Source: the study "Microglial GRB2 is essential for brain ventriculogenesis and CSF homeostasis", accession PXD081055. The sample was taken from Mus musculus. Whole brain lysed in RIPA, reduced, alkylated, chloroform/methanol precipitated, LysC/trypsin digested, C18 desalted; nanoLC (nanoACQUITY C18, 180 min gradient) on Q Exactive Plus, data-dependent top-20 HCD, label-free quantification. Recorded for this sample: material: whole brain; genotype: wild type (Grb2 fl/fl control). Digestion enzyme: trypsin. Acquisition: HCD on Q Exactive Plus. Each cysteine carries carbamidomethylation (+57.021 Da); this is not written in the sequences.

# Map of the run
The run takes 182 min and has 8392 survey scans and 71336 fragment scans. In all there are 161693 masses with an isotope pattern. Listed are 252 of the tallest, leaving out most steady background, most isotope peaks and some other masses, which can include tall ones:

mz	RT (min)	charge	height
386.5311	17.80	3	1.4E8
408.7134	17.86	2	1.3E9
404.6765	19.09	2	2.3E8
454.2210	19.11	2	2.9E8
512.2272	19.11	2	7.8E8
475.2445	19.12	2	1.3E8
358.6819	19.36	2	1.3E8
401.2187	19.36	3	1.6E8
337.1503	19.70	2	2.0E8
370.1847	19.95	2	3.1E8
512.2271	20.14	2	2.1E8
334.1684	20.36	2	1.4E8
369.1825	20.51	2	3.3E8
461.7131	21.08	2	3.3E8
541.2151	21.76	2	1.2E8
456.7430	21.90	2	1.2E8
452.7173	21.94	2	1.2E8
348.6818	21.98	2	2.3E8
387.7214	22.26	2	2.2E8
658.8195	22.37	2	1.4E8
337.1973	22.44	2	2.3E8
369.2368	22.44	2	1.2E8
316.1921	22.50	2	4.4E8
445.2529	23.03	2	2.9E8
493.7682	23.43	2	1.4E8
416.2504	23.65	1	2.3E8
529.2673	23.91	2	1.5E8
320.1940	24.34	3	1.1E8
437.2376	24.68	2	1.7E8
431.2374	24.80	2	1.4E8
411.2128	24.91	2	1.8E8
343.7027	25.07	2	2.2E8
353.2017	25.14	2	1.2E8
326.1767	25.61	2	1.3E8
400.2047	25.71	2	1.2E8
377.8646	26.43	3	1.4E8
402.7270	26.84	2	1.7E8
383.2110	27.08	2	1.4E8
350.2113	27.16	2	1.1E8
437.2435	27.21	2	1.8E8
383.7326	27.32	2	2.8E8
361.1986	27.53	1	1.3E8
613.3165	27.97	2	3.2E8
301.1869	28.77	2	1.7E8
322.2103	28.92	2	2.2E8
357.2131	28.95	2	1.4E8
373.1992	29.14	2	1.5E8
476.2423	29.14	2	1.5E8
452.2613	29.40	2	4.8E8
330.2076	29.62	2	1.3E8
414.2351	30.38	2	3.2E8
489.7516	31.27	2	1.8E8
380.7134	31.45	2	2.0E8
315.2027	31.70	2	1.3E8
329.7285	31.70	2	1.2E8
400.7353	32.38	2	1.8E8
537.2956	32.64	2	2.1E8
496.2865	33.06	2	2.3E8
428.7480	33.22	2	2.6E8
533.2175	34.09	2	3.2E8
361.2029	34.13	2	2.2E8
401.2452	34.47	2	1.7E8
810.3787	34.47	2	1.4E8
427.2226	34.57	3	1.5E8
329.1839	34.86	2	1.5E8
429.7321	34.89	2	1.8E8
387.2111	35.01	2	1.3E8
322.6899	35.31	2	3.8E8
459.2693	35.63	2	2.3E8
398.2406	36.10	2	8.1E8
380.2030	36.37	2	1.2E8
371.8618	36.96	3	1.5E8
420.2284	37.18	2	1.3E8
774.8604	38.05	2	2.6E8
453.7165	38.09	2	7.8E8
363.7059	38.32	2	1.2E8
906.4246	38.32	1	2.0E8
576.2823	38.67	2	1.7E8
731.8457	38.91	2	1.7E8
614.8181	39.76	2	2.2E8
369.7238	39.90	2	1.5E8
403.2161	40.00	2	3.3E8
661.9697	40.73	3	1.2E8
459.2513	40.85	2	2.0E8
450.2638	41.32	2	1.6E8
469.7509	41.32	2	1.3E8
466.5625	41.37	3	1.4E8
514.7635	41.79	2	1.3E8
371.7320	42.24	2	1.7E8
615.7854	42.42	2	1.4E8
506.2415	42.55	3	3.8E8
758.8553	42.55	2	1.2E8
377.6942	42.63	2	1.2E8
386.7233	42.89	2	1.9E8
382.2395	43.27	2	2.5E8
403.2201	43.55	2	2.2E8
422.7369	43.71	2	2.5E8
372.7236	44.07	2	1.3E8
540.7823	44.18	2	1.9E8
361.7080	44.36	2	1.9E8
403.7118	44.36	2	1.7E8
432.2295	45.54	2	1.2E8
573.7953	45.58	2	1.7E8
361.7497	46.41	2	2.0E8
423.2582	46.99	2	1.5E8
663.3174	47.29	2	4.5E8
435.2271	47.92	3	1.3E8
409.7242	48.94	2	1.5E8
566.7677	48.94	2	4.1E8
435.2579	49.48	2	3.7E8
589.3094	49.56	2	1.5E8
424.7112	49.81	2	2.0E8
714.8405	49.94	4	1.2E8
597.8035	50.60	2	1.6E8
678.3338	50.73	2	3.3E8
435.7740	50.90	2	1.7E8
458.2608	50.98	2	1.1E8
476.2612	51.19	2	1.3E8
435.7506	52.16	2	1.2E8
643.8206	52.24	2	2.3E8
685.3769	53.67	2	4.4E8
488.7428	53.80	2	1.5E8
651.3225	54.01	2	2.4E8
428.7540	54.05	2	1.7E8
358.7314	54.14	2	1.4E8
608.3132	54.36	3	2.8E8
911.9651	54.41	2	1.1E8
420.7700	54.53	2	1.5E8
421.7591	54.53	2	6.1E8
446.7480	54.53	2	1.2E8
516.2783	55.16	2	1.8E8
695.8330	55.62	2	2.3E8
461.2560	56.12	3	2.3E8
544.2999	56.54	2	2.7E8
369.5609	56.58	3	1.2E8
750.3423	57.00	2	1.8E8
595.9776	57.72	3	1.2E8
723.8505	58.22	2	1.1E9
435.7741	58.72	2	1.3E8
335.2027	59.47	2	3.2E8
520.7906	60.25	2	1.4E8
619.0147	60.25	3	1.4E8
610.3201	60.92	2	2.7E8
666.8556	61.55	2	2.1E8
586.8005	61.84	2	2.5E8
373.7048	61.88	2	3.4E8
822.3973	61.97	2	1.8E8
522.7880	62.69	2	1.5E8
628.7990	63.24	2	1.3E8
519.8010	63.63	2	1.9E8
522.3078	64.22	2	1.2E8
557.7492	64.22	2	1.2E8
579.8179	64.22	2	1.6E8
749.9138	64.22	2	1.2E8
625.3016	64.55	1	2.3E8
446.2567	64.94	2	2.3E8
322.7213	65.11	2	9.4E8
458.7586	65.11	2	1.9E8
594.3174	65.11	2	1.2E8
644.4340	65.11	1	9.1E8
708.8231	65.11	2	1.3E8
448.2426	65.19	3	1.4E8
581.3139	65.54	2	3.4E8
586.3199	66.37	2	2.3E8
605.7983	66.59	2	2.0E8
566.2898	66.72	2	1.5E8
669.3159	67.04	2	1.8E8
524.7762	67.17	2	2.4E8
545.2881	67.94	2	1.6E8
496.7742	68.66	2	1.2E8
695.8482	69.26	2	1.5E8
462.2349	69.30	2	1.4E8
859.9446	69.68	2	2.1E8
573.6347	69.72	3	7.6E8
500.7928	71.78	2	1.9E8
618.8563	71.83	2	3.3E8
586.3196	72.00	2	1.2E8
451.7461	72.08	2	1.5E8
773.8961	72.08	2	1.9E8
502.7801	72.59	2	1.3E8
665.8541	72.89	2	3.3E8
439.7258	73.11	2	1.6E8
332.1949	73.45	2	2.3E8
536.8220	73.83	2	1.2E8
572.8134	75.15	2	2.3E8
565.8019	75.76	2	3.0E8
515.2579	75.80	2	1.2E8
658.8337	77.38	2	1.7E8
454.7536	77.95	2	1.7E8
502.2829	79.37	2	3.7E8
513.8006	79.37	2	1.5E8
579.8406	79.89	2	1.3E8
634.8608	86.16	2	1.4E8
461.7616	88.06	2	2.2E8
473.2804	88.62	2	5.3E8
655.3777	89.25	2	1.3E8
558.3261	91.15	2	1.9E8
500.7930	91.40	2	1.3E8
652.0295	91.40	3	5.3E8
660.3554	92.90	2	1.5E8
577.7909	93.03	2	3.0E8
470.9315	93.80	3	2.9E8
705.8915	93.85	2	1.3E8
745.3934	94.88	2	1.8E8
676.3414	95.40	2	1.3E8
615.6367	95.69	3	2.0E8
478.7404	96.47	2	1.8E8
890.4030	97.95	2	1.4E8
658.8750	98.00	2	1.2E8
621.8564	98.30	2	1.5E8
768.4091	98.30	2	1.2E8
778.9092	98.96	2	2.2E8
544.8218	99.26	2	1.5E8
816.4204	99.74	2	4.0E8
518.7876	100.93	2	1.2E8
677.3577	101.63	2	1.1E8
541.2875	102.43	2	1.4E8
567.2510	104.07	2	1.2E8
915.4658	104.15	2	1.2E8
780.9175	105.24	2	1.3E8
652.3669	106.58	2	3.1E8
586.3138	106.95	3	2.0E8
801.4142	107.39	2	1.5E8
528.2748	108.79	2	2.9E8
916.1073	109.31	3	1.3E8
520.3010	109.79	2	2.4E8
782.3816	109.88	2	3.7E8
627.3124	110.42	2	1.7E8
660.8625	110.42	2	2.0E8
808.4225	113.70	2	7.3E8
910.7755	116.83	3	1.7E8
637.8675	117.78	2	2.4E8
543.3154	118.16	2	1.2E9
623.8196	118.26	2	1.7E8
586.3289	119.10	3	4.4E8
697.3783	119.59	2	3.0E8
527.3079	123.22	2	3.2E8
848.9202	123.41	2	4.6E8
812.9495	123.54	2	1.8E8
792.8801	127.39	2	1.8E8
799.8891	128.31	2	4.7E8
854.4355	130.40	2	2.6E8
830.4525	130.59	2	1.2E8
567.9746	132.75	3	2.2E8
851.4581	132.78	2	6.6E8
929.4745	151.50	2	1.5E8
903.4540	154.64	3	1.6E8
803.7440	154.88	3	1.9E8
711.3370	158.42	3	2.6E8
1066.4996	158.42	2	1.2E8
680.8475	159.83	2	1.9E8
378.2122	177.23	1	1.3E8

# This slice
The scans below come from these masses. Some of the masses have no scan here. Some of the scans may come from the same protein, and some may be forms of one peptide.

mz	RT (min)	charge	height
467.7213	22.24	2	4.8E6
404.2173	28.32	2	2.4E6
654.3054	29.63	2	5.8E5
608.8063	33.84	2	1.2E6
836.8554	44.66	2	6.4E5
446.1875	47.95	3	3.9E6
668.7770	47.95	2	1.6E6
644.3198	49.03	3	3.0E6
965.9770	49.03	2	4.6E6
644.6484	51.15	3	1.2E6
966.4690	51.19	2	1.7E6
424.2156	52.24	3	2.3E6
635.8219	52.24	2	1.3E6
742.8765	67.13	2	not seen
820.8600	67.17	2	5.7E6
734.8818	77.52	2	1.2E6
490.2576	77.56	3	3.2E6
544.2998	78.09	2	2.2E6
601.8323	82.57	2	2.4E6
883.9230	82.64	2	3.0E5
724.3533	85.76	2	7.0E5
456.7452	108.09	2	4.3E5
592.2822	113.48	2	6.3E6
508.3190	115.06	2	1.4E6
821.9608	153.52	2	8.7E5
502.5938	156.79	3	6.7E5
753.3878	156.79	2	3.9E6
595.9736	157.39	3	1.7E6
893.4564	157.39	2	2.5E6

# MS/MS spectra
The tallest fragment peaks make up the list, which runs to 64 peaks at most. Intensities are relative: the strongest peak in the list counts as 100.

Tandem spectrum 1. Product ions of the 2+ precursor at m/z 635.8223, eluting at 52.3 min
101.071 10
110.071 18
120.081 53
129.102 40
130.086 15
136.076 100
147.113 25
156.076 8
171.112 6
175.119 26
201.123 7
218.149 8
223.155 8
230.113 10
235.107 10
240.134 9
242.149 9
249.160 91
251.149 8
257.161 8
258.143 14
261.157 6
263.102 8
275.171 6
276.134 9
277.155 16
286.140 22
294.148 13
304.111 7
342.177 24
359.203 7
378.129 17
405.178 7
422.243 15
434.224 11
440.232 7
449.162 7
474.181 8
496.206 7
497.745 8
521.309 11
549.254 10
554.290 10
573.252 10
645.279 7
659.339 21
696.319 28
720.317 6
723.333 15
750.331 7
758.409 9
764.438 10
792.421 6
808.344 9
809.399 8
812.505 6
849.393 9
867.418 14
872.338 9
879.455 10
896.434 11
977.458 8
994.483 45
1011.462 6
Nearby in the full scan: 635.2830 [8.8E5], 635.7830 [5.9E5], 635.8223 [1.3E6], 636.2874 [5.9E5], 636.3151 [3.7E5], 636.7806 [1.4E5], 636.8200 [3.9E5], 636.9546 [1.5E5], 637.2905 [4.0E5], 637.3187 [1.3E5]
Possible identities:
1. YIDDKDVFQK | 99%
From: Cullin-2 (Cul2, Q9D4H8)
Fragment ions: Q immonium (101.071) | F immonium (120.081) | y1-18 (129.102) | y1-17 (130.086) | Y immonium (136.076) | y1 (147.113) | a2 (249.160) | y2-18 (257.161) | y2-17 (258.143) | y2 (275.171) | internal FQ (276.134) | b2 (277.155) | y3 (422.243) | y7^2 (440.232) | internal DDKD (474.181) | y8^2 (497.745) | y4 (521.309) | y9^2 (554.290) | b6 (750.331) | y6 (764.438) | b7 (849.393) | y7 (879.455) | y8-17 (977.458) | y8 (994.483)

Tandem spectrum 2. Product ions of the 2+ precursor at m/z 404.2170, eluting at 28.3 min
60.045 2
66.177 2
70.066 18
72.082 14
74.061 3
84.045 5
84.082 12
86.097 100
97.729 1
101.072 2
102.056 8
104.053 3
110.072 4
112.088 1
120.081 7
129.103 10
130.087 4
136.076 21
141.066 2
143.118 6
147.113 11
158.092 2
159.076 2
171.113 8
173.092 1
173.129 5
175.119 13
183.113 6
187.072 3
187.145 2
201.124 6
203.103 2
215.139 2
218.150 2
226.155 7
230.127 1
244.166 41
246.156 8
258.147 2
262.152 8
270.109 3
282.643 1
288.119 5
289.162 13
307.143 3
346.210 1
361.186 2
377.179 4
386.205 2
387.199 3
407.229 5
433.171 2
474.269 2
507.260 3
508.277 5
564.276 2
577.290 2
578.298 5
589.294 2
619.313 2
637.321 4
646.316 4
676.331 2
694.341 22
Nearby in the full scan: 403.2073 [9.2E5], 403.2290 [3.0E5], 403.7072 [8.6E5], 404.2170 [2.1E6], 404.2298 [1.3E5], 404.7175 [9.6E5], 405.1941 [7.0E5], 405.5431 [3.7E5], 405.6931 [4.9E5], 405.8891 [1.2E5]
Possible identities:
1. LGETYPK | 99%
From: Aminopeptidase B (Rnpep, Q8VCT3)
Fragment ions: P immonium (70.066) | T immonium (74.061) | E-18 immonium (84.045) | K-17 immonium (84.082) | L/I immonium (86.097) | E immonium (102.056) | y1-18 (129.103) | y1-17 (130.087) | Y immonium (136.076) | a2 (143.118) | y1 (147.113) | internal GE-28 (159.076) | b2 (171.113) | internal GE (187.072) | y2-18 (226.155) | y2 (244.166) | internal GET-18 (270.109) | internal GET (288.119) | y3 (407.229) | y4 (508.277) | y5-18 (619.313) | y5 (637.321) | y6-18 (676.331) | y6 (694.341)

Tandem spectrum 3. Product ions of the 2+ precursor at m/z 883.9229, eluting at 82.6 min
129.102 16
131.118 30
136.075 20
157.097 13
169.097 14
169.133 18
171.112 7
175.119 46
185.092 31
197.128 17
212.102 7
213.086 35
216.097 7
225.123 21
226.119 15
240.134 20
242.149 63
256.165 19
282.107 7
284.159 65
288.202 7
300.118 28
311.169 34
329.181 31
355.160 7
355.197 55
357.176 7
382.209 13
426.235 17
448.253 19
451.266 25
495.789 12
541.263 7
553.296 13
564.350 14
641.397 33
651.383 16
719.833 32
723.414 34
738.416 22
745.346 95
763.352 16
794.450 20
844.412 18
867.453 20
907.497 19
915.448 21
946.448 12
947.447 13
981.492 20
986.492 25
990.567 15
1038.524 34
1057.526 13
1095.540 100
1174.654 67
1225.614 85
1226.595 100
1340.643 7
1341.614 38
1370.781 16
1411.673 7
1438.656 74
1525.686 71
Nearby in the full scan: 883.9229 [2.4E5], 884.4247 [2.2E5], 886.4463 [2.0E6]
Possible identities:
1. LQSPDMGGNESSIYLR | 99%
From: Pituitary adenylate cyclase-activating polypeptide type I receptor (Adcyap1r1, Q6NXJ9)
Fragment ions: Y immonium (136.075) | internal SP-28 (157.097) | y1 (175.119) | internal SP (185.092) | internal PD (213.086) | internal QS (216.097) | b2-17 (225.123) | b2 (242.149) | internal SPD-18 (282.107) | y2 (288.202) | internal SPD (300.118) | b3-18 (311.169) | b3 (329.181) | b4 (426.235) | y3 (451.266) | b5 (541.263) | y4 (564.350) | y5 (651.383) | y13^2 (719.833) | y6 (738.416) | y14^2 (763.352) | y7 (867.453) | y8 (981.492) | y9 (1038.524) | y10 (1095.540) | y11 (1226.595) | y12 (1341.614) | y13 (1438.656) | y14 (1525.686)

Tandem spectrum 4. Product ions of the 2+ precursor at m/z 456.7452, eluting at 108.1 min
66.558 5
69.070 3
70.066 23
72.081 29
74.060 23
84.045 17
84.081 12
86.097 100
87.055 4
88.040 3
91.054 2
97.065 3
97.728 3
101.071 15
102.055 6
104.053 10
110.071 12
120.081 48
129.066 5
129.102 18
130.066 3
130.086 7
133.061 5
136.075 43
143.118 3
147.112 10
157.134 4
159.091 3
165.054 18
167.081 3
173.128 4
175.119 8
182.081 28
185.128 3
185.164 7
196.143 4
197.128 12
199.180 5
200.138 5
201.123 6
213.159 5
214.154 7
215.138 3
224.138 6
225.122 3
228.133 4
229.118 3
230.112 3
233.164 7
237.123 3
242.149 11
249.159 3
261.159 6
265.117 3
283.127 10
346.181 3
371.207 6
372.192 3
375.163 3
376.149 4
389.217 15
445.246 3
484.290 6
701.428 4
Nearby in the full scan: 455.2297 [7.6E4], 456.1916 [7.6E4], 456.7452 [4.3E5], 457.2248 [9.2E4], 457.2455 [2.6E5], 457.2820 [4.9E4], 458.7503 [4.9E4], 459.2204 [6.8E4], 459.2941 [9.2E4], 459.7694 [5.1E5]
Possible identities:
1. QLFLQTY | 85%
From: Coatomer subunit alpha (Copa, Q8CIE6)
Fragment ions: T immonium (74.060) | Q-17 immonium (84.045) | L/I immonium (86.097) | a1 (101.071) | F immonium (120.081) | Y immonium (136.075) | y1 (182.081) | a2 (214.154) | b2-18 (224.138) | b2-17 (225.122) | internal QT (230.112) | internal LF-28 (233.164) | b2 (242.149) | internal LF (261.159) | y2-18 (265.117) | y2 (283.127) | b3-18 (371.207) | b3-17 (372.192) | b3 (389.217) | b4-18 (484.290)

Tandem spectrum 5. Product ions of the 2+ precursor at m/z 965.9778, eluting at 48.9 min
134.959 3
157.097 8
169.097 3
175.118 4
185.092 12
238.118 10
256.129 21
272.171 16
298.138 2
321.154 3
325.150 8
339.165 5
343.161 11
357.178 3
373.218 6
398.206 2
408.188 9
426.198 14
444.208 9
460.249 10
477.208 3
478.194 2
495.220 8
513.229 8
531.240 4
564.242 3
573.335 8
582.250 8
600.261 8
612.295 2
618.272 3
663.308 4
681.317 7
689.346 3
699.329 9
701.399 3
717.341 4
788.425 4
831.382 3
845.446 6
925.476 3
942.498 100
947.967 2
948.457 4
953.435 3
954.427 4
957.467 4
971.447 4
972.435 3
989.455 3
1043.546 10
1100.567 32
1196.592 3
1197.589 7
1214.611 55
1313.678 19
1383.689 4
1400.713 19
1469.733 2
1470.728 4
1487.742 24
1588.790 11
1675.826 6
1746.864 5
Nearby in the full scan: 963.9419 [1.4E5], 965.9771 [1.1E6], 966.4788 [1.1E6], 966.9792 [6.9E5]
Possible identities:
1. SPASTSSVNGTPGSQLSTPR | 99%
From: Serine/threonine-protein kinase DCLK1 (Dclk1, Q9JLM8)
Fragment ions: a2 (157.097) | internal PA (169.097) | y1 (175.118) | b2 (185.092) | b3-18 (238.118) | b3 (256.129) | y2 (272.171) | b4-18 (325.150) | b4 (343.161) | internal PAST (357.178) | y3 (373.218) | b5-18 (426.198) | b5 (444.208) | y4 (460.249) | b6-18 (513.229) | b6 (531.240) | y5 (573.335) | b7-18 (600.261) | b7 (618.272) | a8 (689.346) | b8-18 (699.329) | y6 (701.399) | b8 (717.341) | y7 (788.425) | b9 (831.382) | y8 (845.446) | y9-17 (925.476) | y9 (942.498) | parent-17^2 (957.467) | b11-18 (971.447) | b11 (989.455) | y10 (1043.546) | y11 (1100.567) | y12-18 (1196.592) | y12-17 (1197.589) | y12 (1214.611) | y13 (1313.678) | y14-17 (1383.689) | y14 (1400.713) | y15-18 (1469.733) | y15-17 (1470.728) | y15 (1487.742) | y16 (1588.790) | y17 (1675.826) | y18 (1746.864)

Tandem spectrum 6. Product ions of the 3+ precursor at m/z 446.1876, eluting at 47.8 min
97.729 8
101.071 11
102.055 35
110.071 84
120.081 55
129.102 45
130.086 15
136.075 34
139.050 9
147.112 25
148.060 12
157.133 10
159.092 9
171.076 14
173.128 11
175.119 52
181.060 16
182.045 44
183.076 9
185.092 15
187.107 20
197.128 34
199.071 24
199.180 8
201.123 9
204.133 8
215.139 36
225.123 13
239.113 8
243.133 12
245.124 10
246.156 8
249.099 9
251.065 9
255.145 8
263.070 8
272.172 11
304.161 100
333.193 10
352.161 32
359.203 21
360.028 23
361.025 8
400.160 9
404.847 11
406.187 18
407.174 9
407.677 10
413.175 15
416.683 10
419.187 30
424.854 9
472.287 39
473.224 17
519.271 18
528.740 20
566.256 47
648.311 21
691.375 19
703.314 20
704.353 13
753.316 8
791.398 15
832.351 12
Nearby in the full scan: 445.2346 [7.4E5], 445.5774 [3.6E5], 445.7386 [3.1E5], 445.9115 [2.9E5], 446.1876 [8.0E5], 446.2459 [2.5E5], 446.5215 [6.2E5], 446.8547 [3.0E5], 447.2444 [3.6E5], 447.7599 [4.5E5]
Possible identities:
1. DM(ox)ELEHFDER | 99%
From: Serine/threonine-protein kinase DCLK1 (Dclk1, Q9JLM8)
Fragment ions: E immonium (102.055) | H immonium (110.071) | F immonium (120.081) | y1 (175.119) | b2-64 (199.071) | b2 (263.070) | y2 (304.161) | y5^2 (352.161) | internal HFD (400.160) | y6-18^2 (407.677) | y6^2 (416.683) | y3 (419.187) | parent-64^3 (424.854) | y7^2 (473.224) | y8-18^2 (528.740) | y4 (566.256) | y5 (703.314) | y6 (832.351)

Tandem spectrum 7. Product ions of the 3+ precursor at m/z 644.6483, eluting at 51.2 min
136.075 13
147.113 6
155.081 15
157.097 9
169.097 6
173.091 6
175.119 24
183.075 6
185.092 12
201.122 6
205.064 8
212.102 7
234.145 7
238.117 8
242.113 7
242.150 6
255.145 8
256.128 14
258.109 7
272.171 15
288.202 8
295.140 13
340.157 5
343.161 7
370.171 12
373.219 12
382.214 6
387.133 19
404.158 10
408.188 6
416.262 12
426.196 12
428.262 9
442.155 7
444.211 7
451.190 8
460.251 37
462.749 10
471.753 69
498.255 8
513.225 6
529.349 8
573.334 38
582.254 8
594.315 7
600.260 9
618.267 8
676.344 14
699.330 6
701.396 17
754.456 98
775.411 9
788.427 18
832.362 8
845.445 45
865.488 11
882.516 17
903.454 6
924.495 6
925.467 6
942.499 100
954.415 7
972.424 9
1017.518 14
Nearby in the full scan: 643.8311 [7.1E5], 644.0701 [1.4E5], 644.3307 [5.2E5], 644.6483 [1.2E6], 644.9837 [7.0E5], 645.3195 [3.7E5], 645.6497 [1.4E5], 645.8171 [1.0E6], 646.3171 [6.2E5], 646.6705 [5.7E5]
Against scan 5, this peptide measures about 0.98 Da heavier. The peaks in common include scan 5's y2, y3, y4, y5, y6, y7, y8 and y9. Shifted by that mass: scan 5's b9 to 832.362.
Possible identities:
1. SPASTSSVN(deam)GTPGSQLSTPR | 98%
From: Serine/threonine-protein kinase DCLK1 (Dclk1, Q9JLM8)
Fragment ions: internal PG (155.081) | a2 (157.097) | internal PA (169.097) | y1 (175.119) | b2 (185.092) | internal LS (201.122) | b3-18 (238.117) | internal PGS (242.113) | internal QL (242.150) | y2-17 (255.145) | b3 (256.128) | y2 (272.171) | b4 (343.161) | internal PGSQ (370.171) | y3 (373.219) | b5-18 (426.196) | b5 (444.211) | y4 (460.251) | y9-18^2 (462.749) | y9^2 (471.753) | b6-18 (513.225) | y5 (573.334) | b7-18 (600.260) | b7 (618.267) | b8-18 (699.330) | y6 (701.396) | y7 (788.427) | b9 (832.362) | y8 (845.445) | y9-18 (924.495) | y9-17 (925.467) | y9 (942.499) | b11-18 (972.424)

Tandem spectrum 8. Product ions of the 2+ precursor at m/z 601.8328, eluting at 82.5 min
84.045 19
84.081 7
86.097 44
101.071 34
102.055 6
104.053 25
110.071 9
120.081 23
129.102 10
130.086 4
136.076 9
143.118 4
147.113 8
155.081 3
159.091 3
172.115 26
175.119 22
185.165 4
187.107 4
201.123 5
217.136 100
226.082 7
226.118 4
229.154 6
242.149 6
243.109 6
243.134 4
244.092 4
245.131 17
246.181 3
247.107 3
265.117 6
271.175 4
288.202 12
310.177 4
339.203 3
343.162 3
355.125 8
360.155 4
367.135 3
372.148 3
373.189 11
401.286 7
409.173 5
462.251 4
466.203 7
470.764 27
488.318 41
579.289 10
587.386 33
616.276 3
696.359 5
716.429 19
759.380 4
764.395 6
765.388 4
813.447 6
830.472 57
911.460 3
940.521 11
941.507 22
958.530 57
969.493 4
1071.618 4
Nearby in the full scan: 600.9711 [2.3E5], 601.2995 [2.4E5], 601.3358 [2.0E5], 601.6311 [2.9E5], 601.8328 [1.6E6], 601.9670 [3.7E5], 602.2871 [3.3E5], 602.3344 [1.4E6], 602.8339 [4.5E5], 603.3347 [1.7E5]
Possible identities:
1. MIQNEVSILR | 99%
From: Serine/threonine-protein kinase DCLK1 (Dclk1, Q9JLM8)
Fragment ions: E-18 immonium (84.045) | L/I immonium (86.097) | Q immonium (101.071) | E immonium (102.055) | M immonium (104.053) | y1 (175.119) | internal VS (187.107) | internal SI (201.123) | a2 (217.136) | internal NE-18 (226.082) | internal IQ (242.149) | internal QN (243.109) | internal NE (244.092) | b2 (245.131) | y2-17 (271.175) | y2 (288.202) | internal NEV (343.162) | internal QNE (372.148) | b3 (373.189) | y3 (401.286) | y8-18^2 (470.764) | y4 (488.318) | y5 (587.386) | b5 (616.276) | y6 (716.429) | y7-17 (813.447) | y7 (830.472) | y8-18 (940.521) | y8-17 (941.507) | y8 (958.530) | y9 (1071.618)

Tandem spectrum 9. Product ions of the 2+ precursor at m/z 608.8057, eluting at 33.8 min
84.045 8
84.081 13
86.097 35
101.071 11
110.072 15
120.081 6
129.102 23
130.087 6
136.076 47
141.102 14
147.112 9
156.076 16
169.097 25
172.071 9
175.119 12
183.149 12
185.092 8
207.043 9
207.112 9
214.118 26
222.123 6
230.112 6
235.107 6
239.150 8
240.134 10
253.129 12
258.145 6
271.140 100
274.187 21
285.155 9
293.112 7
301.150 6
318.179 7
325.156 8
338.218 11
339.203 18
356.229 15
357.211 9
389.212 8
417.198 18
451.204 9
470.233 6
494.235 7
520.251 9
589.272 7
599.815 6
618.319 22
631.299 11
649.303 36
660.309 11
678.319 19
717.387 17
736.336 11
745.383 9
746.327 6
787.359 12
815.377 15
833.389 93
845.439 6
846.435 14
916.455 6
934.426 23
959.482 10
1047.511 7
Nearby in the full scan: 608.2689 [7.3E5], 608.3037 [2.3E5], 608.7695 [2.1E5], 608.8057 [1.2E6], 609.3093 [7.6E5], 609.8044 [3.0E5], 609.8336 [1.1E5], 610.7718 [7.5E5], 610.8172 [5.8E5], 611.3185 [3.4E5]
Possible identities:
1. VNGLPSPTHSAH | 99%
From: Serine/threonine-protein kinase DCLK1 (Dclk1, Q9JLM8)
Fragment ions: L/I immonium (86.097) | H immonium (110.072) | y1 (156.076) | internal NG (172.071) | internal PS (185.092) | b2 (214.118) | b3-18 (253.129) | b3 (271.140) | internal NGL (285.155) | y6^2 (325.156) | y8^2 (417.198) | y4 (451.204) | internal PTHSA (494.235) | internal PSPTH (520.251) | y6-18 (631.299) | y6 (649.303) | y7 (736.336) | y8-18 (815.377) | y8 (833.389)

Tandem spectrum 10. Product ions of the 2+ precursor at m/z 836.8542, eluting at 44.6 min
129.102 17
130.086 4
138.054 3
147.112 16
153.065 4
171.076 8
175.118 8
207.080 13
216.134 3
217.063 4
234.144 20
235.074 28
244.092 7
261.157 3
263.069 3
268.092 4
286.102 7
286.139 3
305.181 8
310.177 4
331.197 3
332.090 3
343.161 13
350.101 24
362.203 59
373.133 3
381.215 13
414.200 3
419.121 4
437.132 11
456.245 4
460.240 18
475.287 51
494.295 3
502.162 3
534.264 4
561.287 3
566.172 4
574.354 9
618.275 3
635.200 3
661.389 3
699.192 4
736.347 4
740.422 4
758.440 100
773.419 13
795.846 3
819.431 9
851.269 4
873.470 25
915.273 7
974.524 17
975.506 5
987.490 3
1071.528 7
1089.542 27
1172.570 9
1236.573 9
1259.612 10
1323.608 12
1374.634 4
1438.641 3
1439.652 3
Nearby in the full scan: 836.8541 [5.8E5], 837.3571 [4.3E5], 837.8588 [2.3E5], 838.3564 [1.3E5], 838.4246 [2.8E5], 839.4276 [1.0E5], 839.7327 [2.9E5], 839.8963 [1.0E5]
Possible identities:
1. M(ox)SDSM(ox)DTDPSVLGASK | 99%
From: Ras-related protein Rab-3B (Rab3b, Q9CZT8)
Fragment ions: y1-18 (129.102) | y1-17 (130.086) | y1 (147.112) | b2-64 (171.076) | a2 (207.080) | y2-18 (216.134) | b2-18 (217.063) | y2 (234.144) | b2 (235.074) | internal M(ox)D (263.069) | b3-64 (286.102) | y3 (305.181) | b3-18 (332.090) | b3 (350.101) | y4 (362.203) | b4-64 (373.133) | b4-18 (419.121) | b4 (437.132) | y5 (475.287) | y6 (574.354) | b6-64 (635.200) | y7 (661.389) | b6 (699.192) | y8-18 (740.422) | y8 (758.440) | b8-64 (851.269) | y9 (873.470) | b8 (915.273) | y10 (974.524) | y11-18 (1071.528) | y11 (1089.542) | y12-64 (1172.570) | y12 (1236.573) | y13-64 (1259.612) | y13 (1323.608) | y14-64 (1374.634) | y14 (1438.641) | y14+i (1439.652)

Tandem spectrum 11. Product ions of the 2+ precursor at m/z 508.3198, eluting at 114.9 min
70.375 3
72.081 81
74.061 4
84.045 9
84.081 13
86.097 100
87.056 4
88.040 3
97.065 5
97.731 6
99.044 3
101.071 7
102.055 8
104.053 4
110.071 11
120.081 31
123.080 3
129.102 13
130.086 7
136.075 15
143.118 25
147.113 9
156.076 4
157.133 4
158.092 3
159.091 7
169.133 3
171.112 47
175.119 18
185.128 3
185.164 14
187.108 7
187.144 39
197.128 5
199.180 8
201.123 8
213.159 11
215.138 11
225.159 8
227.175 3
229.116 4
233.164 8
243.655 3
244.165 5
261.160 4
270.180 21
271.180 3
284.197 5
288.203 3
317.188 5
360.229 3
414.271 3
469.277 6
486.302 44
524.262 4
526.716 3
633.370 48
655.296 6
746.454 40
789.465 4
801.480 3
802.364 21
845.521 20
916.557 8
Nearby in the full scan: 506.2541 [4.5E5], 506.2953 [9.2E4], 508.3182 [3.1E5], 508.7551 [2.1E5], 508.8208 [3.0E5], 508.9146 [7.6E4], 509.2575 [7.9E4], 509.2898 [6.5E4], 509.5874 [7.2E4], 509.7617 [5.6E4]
Possible identities:
1. VAVLFPTLR | 99%
From: Sequestosome-1 (Sqstm1, Q64337)
Fragment ions: V immonium (72.081) | T immonium (74.061) | L/I immonium (86.097) | F immonium (120.081) | a2 (143.118) | y1-17 (158.092) | b2 (171.112) | y1 (175.119) | internal VL-28 (185.164) | internal TL-28 (187.144) | internal TL-18 (197.128) | internal VL (213.159) | internal TL (215.138) | internal LF-28 (233.164) | y4^2 (243.655) | internal LF (261.160) | b3 (270.180) | internal AVL (284.197) | y2 (288.203) | y5^2 (317.188) | internal VLF (360.229) | y4-17 (469.277) | y4 (486.302) | y5 (633.370) | y6 (746.454) | y7 (845.521) | y8 (916.557)

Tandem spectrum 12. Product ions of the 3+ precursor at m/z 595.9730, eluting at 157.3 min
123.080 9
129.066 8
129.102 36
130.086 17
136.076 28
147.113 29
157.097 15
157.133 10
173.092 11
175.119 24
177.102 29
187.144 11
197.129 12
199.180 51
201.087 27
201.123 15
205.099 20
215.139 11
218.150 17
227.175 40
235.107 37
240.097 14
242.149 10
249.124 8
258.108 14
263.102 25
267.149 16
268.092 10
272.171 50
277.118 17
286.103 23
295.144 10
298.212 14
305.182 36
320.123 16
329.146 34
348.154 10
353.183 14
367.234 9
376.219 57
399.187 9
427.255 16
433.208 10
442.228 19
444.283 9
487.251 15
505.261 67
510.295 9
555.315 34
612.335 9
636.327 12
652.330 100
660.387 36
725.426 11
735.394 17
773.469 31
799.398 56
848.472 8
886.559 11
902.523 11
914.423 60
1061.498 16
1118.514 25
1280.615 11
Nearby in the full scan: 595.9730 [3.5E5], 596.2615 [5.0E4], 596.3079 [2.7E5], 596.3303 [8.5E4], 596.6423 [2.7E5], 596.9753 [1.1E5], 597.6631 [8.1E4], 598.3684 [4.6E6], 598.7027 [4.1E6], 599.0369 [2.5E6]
Possible identities:
1. LLAEQLGFDFFEASAK | 99%
From: Ras-related protein Rab-3B (Rab3b, Q9CZT8)
Fragment ions: y1-18 (129.102) | y1-17 (130.086) | y1 (147.113) | internal AE-28 (173.092) | internal GF-28 (177.102) | a2 (199.180) | internal AE (201.087) | y2-17 (201.123) | internal GF (205.099) | y2 (218.150) | b2 (227.175) | internal FD-28 (235.107) | internal EQ-18 (240.097) | internal QL (242.149) | internal FE-28 (249.124) | internal EQ (258.108) | internal FD (263.102) | internal FF-28 (267.149) | internal FE (277.118) | internal FF (295.144) | b3 (298.212) | y3 (305.182) | internal GFD (320.123) | internal AEQ (329.146) | internal FEA (348.154) | y4 (376.219) | b4 (427.255) | internal LGFD (433.208) | internal LAEQ (442.228) | y5-18 (487.251) | y5 (505.261) | b5 (555.315) | y6 (652.330) | b7 (725.426) | y7 (799.398) | y8 (914.423) | y9 (1061.498) | y10 (1118.514)

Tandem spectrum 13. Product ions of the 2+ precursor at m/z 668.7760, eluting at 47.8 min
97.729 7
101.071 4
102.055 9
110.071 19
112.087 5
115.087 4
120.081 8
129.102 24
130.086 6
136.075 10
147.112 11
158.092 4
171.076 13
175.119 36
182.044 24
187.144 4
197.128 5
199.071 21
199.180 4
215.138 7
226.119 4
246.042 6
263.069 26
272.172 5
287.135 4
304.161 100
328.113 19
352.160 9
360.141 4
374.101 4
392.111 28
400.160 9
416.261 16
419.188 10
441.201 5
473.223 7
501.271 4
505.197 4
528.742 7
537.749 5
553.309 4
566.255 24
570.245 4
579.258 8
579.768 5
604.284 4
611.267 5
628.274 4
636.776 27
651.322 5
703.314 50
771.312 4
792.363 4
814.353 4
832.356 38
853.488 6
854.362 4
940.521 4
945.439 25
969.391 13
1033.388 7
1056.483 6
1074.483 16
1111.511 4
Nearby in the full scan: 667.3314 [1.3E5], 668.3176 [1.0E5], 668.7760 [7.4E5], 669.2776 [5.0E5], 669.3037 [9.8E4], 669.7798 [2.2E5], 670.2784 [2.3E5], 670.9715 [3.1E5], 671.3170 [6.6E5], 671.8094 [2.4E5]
The same neutral mass as scan 6, in a different charge state and at about the same time. Shared peaks include scan 6's y1, y2, y3, y4, y5, y5^2, y6 and y7^2.
Possible identities:
1. DM(ox)ELEHFDER | 99%
From: Serine/threonine-protein kinase DCLK1 (Dclk1, Q9JLM8)
Fragment ions: E immonium (102.055) | H immonium (110.071) | R-17 immonium (112.087) | F immonium (120.081) | y1-17 (158.092) | y1 (175.119) | b2-64 (199.071) | b2 (263.069) | y2-17 (287.135) | y2 (304.161) | b3-64 (328.113) | y5^2 (352.160) | b3-18 (374.101) | b3 (392.111) | internal HFD (400.160) | y3 (419.188) | y7^2 (473.223) | b4 (505.197) | y8-18^2 (528.742) | y8^2 (537.749) | y4 (566.255) | y9^2 (611.267) | parent-64^2 (636.776) | y5 (703.314) | y6-18 (814.353) | y6 (832.356) | b7-64 (854.362) | y7 (945.439) | b8-64 (969.391) | b8 (1033.388) | y8 (1074.483)

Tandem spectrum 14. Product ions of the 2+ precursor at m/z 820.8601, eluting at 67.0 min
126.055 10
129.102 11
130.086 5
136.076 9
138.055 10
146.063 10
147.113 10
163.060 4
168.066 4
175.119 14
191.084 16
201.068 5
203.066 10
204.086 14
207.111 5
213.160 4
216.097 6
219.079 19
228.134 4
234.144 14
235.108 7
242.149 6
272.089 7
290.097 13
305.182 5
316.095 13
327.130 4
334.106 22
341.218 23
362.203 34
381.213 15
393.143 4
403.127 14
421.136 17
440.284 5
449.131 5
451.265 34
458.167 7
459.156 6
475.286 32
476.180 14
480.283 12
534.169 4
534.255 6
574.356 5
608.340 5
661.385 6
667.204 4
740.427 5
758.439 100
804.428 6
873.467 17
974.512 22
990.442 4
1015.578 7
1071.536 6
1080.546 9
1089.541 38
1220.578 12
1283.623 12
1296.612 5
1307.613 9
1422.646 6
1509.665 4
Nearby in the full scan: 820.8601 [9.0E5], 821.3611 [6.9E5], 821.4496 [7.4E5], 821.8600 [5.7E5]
Relative to scan 10, the neutral mass is about 31.99 Da lighter. Shared peaks include that scan's y4, y5, y6, y7, y8, y9, y10 and y11. Shifted by that mass: scan 10's b6 to 667.204.
Possible identities:
1. MSDSMDTDPSVLGASK | 99%
From: Ras-related protein Rab-3B (Rab3b, Q9CZT8)
Fragment ions: y1-18 (129.102) | y1-17 (130.086) | y1 (147.113) | a2 (191.084) | b2-18 (201.068) | internal SD (203.066) | internal VL (213.160) | internal GAS (216.097) | b2 (219.079) | y2 (234.144) | internal LGA (242.149) | internal SDS-18 (272.089) | internal SDS (290.097) | y3 (305.182) | b3-18 (316.095) | b3 (334.106) | internal VLGA (341.218) | y4 (362.203) | a4 (393.143) | b4-18 (403.127) | b4 (421.136) | internal DSMD (449.131) | y5 (475.286) | b5-18 (534.169) | y6 (574.356) | y7 (661.385) | b6 (667.204) | y8-18 (740.427) | y8 (758.439) | y9 (873.467) | y10 (974.512) | y11-18 (1071.536) | y11 (1089.541) | y12 (1220.578) | y13 (1307.613) | y14 (1422.646) | y15 (1509.665)

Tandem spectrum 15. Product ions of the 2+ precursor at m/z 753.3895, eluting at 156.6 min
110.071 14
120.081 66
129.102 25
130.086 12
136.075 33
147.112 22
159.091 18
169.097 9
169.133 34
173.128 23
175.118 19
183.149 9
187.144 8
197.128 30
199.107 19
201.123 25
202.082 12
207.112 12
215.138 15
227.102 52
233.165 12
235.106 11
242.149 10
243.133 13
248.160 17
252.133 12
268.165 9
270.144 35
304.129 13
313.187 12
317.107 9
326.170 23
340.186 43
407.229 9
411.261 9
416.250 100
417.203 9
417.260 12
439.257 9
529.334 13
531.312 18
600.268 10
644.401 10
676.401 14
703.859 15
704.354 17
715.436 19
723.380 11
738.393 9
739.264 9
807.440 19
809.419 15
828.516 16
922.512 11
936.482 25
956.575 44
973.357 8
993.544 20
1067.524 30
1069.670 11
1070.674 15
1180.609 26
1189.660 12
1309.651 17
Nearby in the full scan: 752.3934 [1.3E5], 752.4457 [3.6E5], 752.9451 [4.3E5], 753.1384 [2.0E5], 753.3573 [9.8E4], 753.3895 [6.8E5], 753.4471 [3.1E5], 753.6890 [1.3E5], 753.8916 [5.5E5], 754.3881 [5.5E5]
Possible identities:
1. VPELMEMFLPATK | 99%
From: AP-1 complex subunit gamma-1 (Ap1g1, P22892)
Fragment ions: F immonium (120.081) | y1-18 (129.102) | y1-17 (130.086) | y1 (147.112) | a2 (169.133) | b2 (197.128) | y2 (248.160) | internal PAT-18 (252.133) | internal PAT (270.144) | b3 (326.170) | internal PEL (340.186) | a4 (411.261) | y4 (416.250) | b4 (439.257) | y5 (529.334) | internal PELME (600.268) | y6 (676.401) | y12^2 (703.859) | y7 (807.440) | y8 (936.482) | y9 (1067.524) | y10 (1180.609) | y11 (1309.651)
Apparently also in the isolation window: LSSFIGAIAIGDLVK/2 at m/z 752.44, with b2 (201.123) | y5 (531.312) | y6 (644.401) | y7 (715.436) | y8 (828.516) | y10 (956.575)

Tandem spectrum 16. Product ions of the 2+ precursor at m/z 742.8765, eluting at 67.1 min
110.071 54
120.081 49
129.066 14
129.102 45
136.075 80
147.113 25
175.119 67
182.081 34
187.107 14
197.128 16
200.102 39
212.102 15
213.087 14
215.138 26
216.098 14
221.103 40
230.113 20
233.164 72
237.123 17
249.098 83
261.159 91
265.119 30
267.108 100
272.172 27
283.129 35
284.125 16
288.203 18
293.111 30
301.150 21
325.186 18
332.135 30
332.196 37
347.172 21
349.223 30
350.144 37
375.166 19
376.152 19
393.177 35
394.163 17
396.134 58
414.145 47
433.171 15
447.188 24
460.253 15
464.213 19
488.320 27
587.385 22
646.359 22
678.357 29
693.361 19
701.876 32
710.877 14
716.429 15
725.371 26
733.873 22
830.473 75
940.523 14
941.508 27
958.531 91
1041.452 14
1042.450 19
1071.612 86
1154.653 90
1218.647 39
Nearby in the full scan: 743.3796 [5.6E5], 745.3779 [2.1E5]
Against scan 8, this peptide measures about 282.09 Da heavier. The peaks in common include scan 8's y1, y2, y4, y5, y6, y7, y8 and y9.
Possible identities:
1. EHM(ox)IQNEVSILR | 99%
From: Serine/threonine-protein kinase DCLK1 (Dclk1, Q9JLM8)
Fragment ions: H immonium (110.071) | y1 (175.119) | b2-18 (249.098) | b2 (267.108) | y2 (288.203) | b3-64 (350.144) | b3-18 (396.134) | b3 (414.145) | y4 (488.320) | y5 (587.385) | y11-64^2 (646.359) | y11^2 (678.357) | parent-64^2 (710.877) | y6 (716.429) | parent-18^2 (733.873) | y7 (830.473) | y8-18 (940.523) | y8-17 (941.508) | y8 (958.531) | y9 (1071.612) | y10-64 (1154.653) | y10 (1218.647)

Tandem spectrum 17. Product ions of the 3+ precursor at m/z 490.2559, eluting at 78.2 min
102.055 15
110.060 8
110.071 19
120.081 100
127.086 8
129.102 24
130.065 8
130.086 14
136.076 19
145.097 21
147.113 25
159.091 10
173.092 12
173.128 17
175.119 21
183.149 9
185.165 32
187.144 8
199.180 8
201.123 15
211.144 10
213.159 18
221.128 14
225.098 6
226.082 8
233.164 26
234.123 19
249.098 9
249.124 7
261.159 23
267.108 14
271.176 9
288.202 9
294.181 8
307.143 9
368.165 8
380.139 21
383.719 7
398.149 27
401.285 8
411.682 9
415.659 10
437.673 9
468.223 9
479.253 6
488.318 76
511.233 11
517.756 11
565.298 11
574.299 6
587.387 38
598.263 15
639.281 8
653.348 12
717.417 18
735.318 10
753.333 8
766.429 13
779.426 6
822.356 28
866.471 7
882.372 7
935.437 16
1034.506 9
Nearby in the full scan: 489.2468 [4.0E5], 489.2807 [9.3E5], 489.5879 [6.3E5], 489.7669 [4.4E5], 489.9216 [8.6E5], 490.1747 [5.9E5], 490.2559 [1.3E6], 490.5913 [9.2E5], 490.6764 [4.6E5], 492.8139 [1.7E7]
Against scan 16, the neutral mass is about 15.99 Da lighter. Recurring here: scan 16's b2, y1, y2, y4 and y5. Shifted by that mass: that scan's b3 to 398.149.
Possible identities:
1. EHMIQNEVSILR | 99%
From: Serine/threonine-protein kinase DCLK1 (Dclk1, Q9JLM8)
Fragment ions: a1 (102.055) | H immonium (110.071) | y1 (175.119) | b2-18 (249.098) | b2 (267.108) | y2-17 (271.176) | y2 (288.202) | b6-18^2 (368.165) | b3-18 (380.139) | b3 (398.149) | y3 (401.285) | y4 (488.318) | b4 (511.233) | y5 (587.387) | b6-18 (735.318) | b6 (753.333) | b7 (882.372)

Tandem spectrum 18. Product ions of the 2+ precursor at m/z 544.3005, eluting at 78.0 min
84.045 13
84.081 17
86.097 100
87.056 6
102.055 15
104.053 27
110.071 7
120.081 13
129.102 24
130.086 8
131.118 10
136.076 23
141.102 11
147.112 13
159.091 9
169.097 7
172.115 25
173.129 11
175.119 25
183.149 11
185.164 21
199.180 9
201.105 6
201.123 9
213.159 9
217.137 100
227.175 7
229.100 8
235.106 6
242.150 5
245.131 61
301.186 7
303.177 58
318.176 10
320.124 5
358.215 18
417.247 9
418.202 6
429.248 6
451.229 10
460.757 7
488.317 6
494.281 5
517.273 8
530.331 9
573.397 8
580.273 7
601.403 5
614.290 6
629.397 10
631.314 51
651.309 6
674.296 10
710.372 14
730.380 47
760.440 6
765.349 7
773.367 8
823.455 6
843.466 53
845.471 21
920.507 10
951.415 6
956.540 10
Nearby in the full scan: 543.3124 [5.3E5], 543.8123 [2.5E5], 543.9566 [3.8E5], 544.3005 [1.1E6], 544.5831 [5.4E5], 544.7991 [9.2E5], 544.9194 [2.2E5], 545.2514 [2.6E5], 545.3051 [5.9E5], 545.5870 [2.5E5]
Possible identities:
1. MLLVNVDQR | 99%
From: Serine/threonine-protein kinase DCLK1 (Dclk1, Q9JLM8)
Fragment ions: Q-17 immonium (84.045) | L/I immonium (86.097) | N immonium (87.056) | M immonium (104.053) | y1 (175.119) | internal LV-28 (185.164) | internal LL-28 (199.180) | internal LV (213.159) | a2 (217.137) | internal LL (227.175) | b2 (245.131) | y2 (303.177) | b3 (358.215) | y3 (418.202) | y4 (517.273) | y5-17 (614.290) | y5 (631.314) | y6 (730.380) | y7 (843.466)

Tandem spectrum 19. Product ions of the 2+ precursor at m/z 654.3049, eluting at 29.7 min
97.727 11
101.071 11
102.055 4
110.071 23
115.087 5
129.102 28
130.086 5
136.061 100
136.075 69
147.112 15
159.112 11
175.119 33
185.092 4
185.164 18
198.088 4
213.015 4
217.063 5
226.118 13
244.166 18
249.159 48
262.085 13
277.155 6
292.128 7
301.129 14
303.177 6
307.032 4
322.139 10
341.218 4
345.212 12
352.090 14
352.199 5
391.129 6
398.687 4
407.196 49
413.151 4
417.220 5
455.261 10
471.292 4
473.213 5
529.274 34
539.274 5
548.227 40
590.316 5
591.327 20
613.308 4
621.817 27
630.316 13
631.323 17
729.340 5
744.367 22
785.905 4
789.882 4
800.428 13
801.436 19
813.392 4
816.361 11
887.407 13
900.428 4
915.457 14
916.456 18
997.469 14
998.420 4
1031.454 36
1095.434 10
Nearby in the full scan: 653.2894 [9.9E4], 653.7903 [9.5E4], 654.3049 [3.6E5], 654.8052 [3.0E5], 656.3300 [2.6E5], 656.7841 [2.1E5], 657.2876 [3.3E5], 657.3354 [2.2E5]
Possible identities:
1. YLGSASNCPNPK | 99%
From: Leucine-rich repeat-containing protein 58 (Lrrc58, Q3UGP9)
Fragment ions: y1-18 (129.102) | y1-17 (130.086) | Y immonium (136.075) | y1 (147.112) | y2 (244.166) | a2 (249.159) | b2 (277.155) | y4 (455.261) | y6 (729.340) | y7 (816.361) | y8 (887.407) | y10 (1031.454)
Apparently also in the isolation window: M(ox)NEDGLTPEQR/2 at m/z 653.29, with y1 (175.119) | b2 (262.085) | y2 (303.177) | b3 (391.129) | y4 (529.274) | y5 (630.316) | y7 (800.428) | y8 (915.457)

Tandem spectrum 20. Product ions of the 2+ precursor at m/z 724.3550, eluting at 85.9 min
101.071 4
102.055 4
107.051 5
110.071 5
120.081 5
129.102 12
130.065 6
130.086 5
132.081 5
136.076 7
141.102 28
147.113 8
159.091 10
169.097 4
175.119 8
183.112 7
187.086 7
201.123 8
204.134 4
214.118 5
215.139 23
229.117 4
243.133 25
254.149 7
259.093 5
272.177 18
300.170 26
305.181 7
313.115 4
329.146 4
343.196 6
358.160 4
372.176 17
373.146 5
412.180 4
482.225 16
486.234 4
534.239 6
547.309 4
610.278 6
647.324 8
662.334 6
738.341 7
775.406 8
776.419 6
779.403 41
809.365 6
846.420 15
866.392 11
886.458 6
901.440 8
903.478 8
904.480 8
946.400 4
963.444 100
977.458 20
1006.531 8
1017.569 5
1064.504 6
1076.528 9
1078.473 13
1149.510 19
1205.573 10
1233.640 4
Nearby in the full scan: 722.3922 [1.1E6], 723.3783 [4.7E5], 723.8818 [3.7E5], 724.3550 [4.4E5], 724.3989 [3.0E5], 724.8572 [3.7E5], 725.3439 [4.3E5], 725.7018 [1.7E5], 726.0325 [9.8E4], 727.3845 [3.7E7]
Possible identities:
1. LEEVMAQLEEEK | 99%
From: Cortactin-binding protein 2 (Cttnbp2, B9EJA2)
Fragment ions: Q immonium (101.071) | E immonium (102.055) | y1-18 (129.102) | y1-17 (130.086) | y1 (147.113) | a2 (215.139) | b2 (243.133) | internal EEV (358.160) | b3 (372.176) | y4 (534.239) | y5 (647.324) | y7 (846.420) | y8 (977.458) | y9 (1076.528) | y10 (1205.573)
Apparently also in the isolation window: LWADPGAQACFGR/2 at m/z 724.84, with y1 (175.119) | b2 (300.170) | b4 (486.234) | y5 (610.278) | y8 (866.392) | y9 (963.444) | y10 (1078.473) | y11 (1149.510)

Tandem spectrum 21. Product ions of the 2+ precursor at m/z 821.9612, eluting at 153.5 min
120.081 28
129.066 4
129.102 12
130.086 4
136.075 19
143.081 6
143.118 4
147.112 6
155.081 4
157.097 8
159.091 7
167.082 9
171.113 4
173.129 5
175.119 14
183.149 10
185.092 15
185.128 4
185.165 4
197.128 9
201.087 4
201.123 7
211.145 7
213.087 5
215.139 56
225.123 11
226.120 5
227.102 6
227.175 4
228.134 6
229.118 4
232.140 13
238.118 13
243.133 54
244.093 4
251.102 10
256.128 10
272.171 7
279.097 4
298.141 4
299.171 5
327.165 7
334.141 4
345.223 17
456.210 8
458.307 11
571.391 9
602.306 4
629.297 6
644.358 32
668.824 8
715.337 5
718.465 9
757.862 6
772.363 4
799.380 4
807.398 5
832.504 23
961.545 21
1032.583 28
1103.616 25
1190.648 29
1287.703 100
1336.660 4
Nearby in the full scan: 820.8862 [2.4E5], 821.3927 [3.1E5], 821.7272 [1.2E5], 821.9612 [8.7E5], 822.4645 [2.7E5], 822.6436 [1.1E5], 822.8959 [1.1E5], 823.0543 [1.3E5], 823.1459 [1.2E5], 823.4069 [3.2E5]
Possible identities:
1. ELLPSAAENFLILGR | 99%
From: IQ calmodulin-binding motif-containing protein 1 (Iqcb1, Q8BP00)
Fragment ions: F immonium (120.081) | internal AA (143.081) | internal LG-28 (143.118) | internal PS-28 (157.097) | internal PS-18 (167.082) | internal LG (171.113) | y1 (175.119) | internal LP-28 (183.149) | internal PS (185.092) | internal AE (201.087) | internal LP (211.145) | a2 (215.139) | b2-18 (225.123) | internal LL (227.175) | y2 (232.140) | internal PSA-18 (238.118) | b2 (243.133) | internal EN (244.093) | internal PSA (256.128) | internal PSAA (327.165) | y3 (345.223) | internal PSAAE (456.210) | y4 (458.307) | y5 (571.391) | y12^2 (644.358) | y6 (718.465) | y7 (832.504) | y8 (961.545) | y9 (1032.583) | y10 (1103.616) | y11 (1190.648) | y12 (1287.703)

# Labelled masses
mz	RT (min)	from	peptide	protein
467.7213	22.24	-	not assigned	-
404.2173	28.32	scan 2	LGETYPK	Rnpep
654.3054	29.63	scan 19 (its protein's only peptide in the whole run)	YLGSASNCPNPK	Lrrc58 (rests on one peptide)
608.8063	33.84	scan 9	VNGLPSPTHSAH	Dclk1
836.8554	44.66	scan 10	M(ox)SDSM(ox)DTDPSVLGASK	Rab3b
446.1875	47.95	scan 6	DM(ox)ELEHFDER	Dclk1
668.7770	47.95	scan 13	DM(ox)ELEHFDER	Dclk1
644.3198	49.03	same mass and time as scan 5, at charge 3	SPASTSSVNGTPGSQLSTPR	Dclk1
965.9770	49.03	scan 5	SPASTSSVNGTPGSQLSTPR	Dclk1
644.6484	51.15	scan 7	SPASTSSVN(deam)GTPGSQLSTPR	Dclk1
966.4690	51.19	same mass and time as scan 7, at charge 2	SPASTSSVN(deam)GTPGSQLSTPR	Dclk1
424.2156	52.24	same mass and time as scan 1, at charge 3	YIDDKDVFQK	Cul2
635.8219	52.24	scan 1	YIDDKDVFQK	Cul2
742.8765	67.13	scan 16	EHM(ox)IQNEVSILR	Dclk1
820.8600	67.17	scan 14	MSDSMDTDPSVLGASK	Rab3b
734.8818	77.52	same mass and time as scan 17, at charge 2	EHMIQNEVSILR	Dclk1
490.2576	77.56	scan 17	EHMIQNEVSILR	Dclk1
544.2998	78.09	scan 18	MLLVNVDQR	Dclk1
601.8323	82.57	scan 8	MIQNEVSILR	Dclk1
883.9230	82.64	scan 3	LQSPDMGGNESSIYLR	Adcyap1r1
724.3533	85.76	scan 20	LEEVMAQLEEEK	Cttnbp2
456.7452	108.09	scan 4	QLFLQTY	Copa
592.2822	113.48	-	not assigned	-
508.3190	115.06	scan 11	VAVLFPTLR	Sqstm1
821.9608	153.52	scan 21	ELLPSAAENFLILGR	Iqcb1
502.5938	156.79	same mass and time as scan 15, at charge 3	VPELMEMFLPATK	Ap1g1
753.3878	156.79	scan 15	VPELMEMFLPATK	Ap1g1
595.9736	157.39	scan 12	LLAEQLGFDFFEASAK	Rab3b
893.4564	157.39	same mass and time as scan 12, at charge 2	LLAEQLGFDFFEASAK	Rab3b

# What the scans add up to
- Scans 5, 6, 7, 8, 9, 13, 16, 17 and 18: 6 peptides of Serine/threonine-protein kinase DCLK1 (Dclk1, Q9JLM8). These scans cover residues 6-15, 27-38, 307-326, 446-457 and 643-651 of its 756 residues.
- Scans 10, 12 and 14: 2 peptides of Ras-related protein Rab-3B (Rab3b, Q9CZT8). These scans cover residues 152-167 and 187-202 of its 219 residues.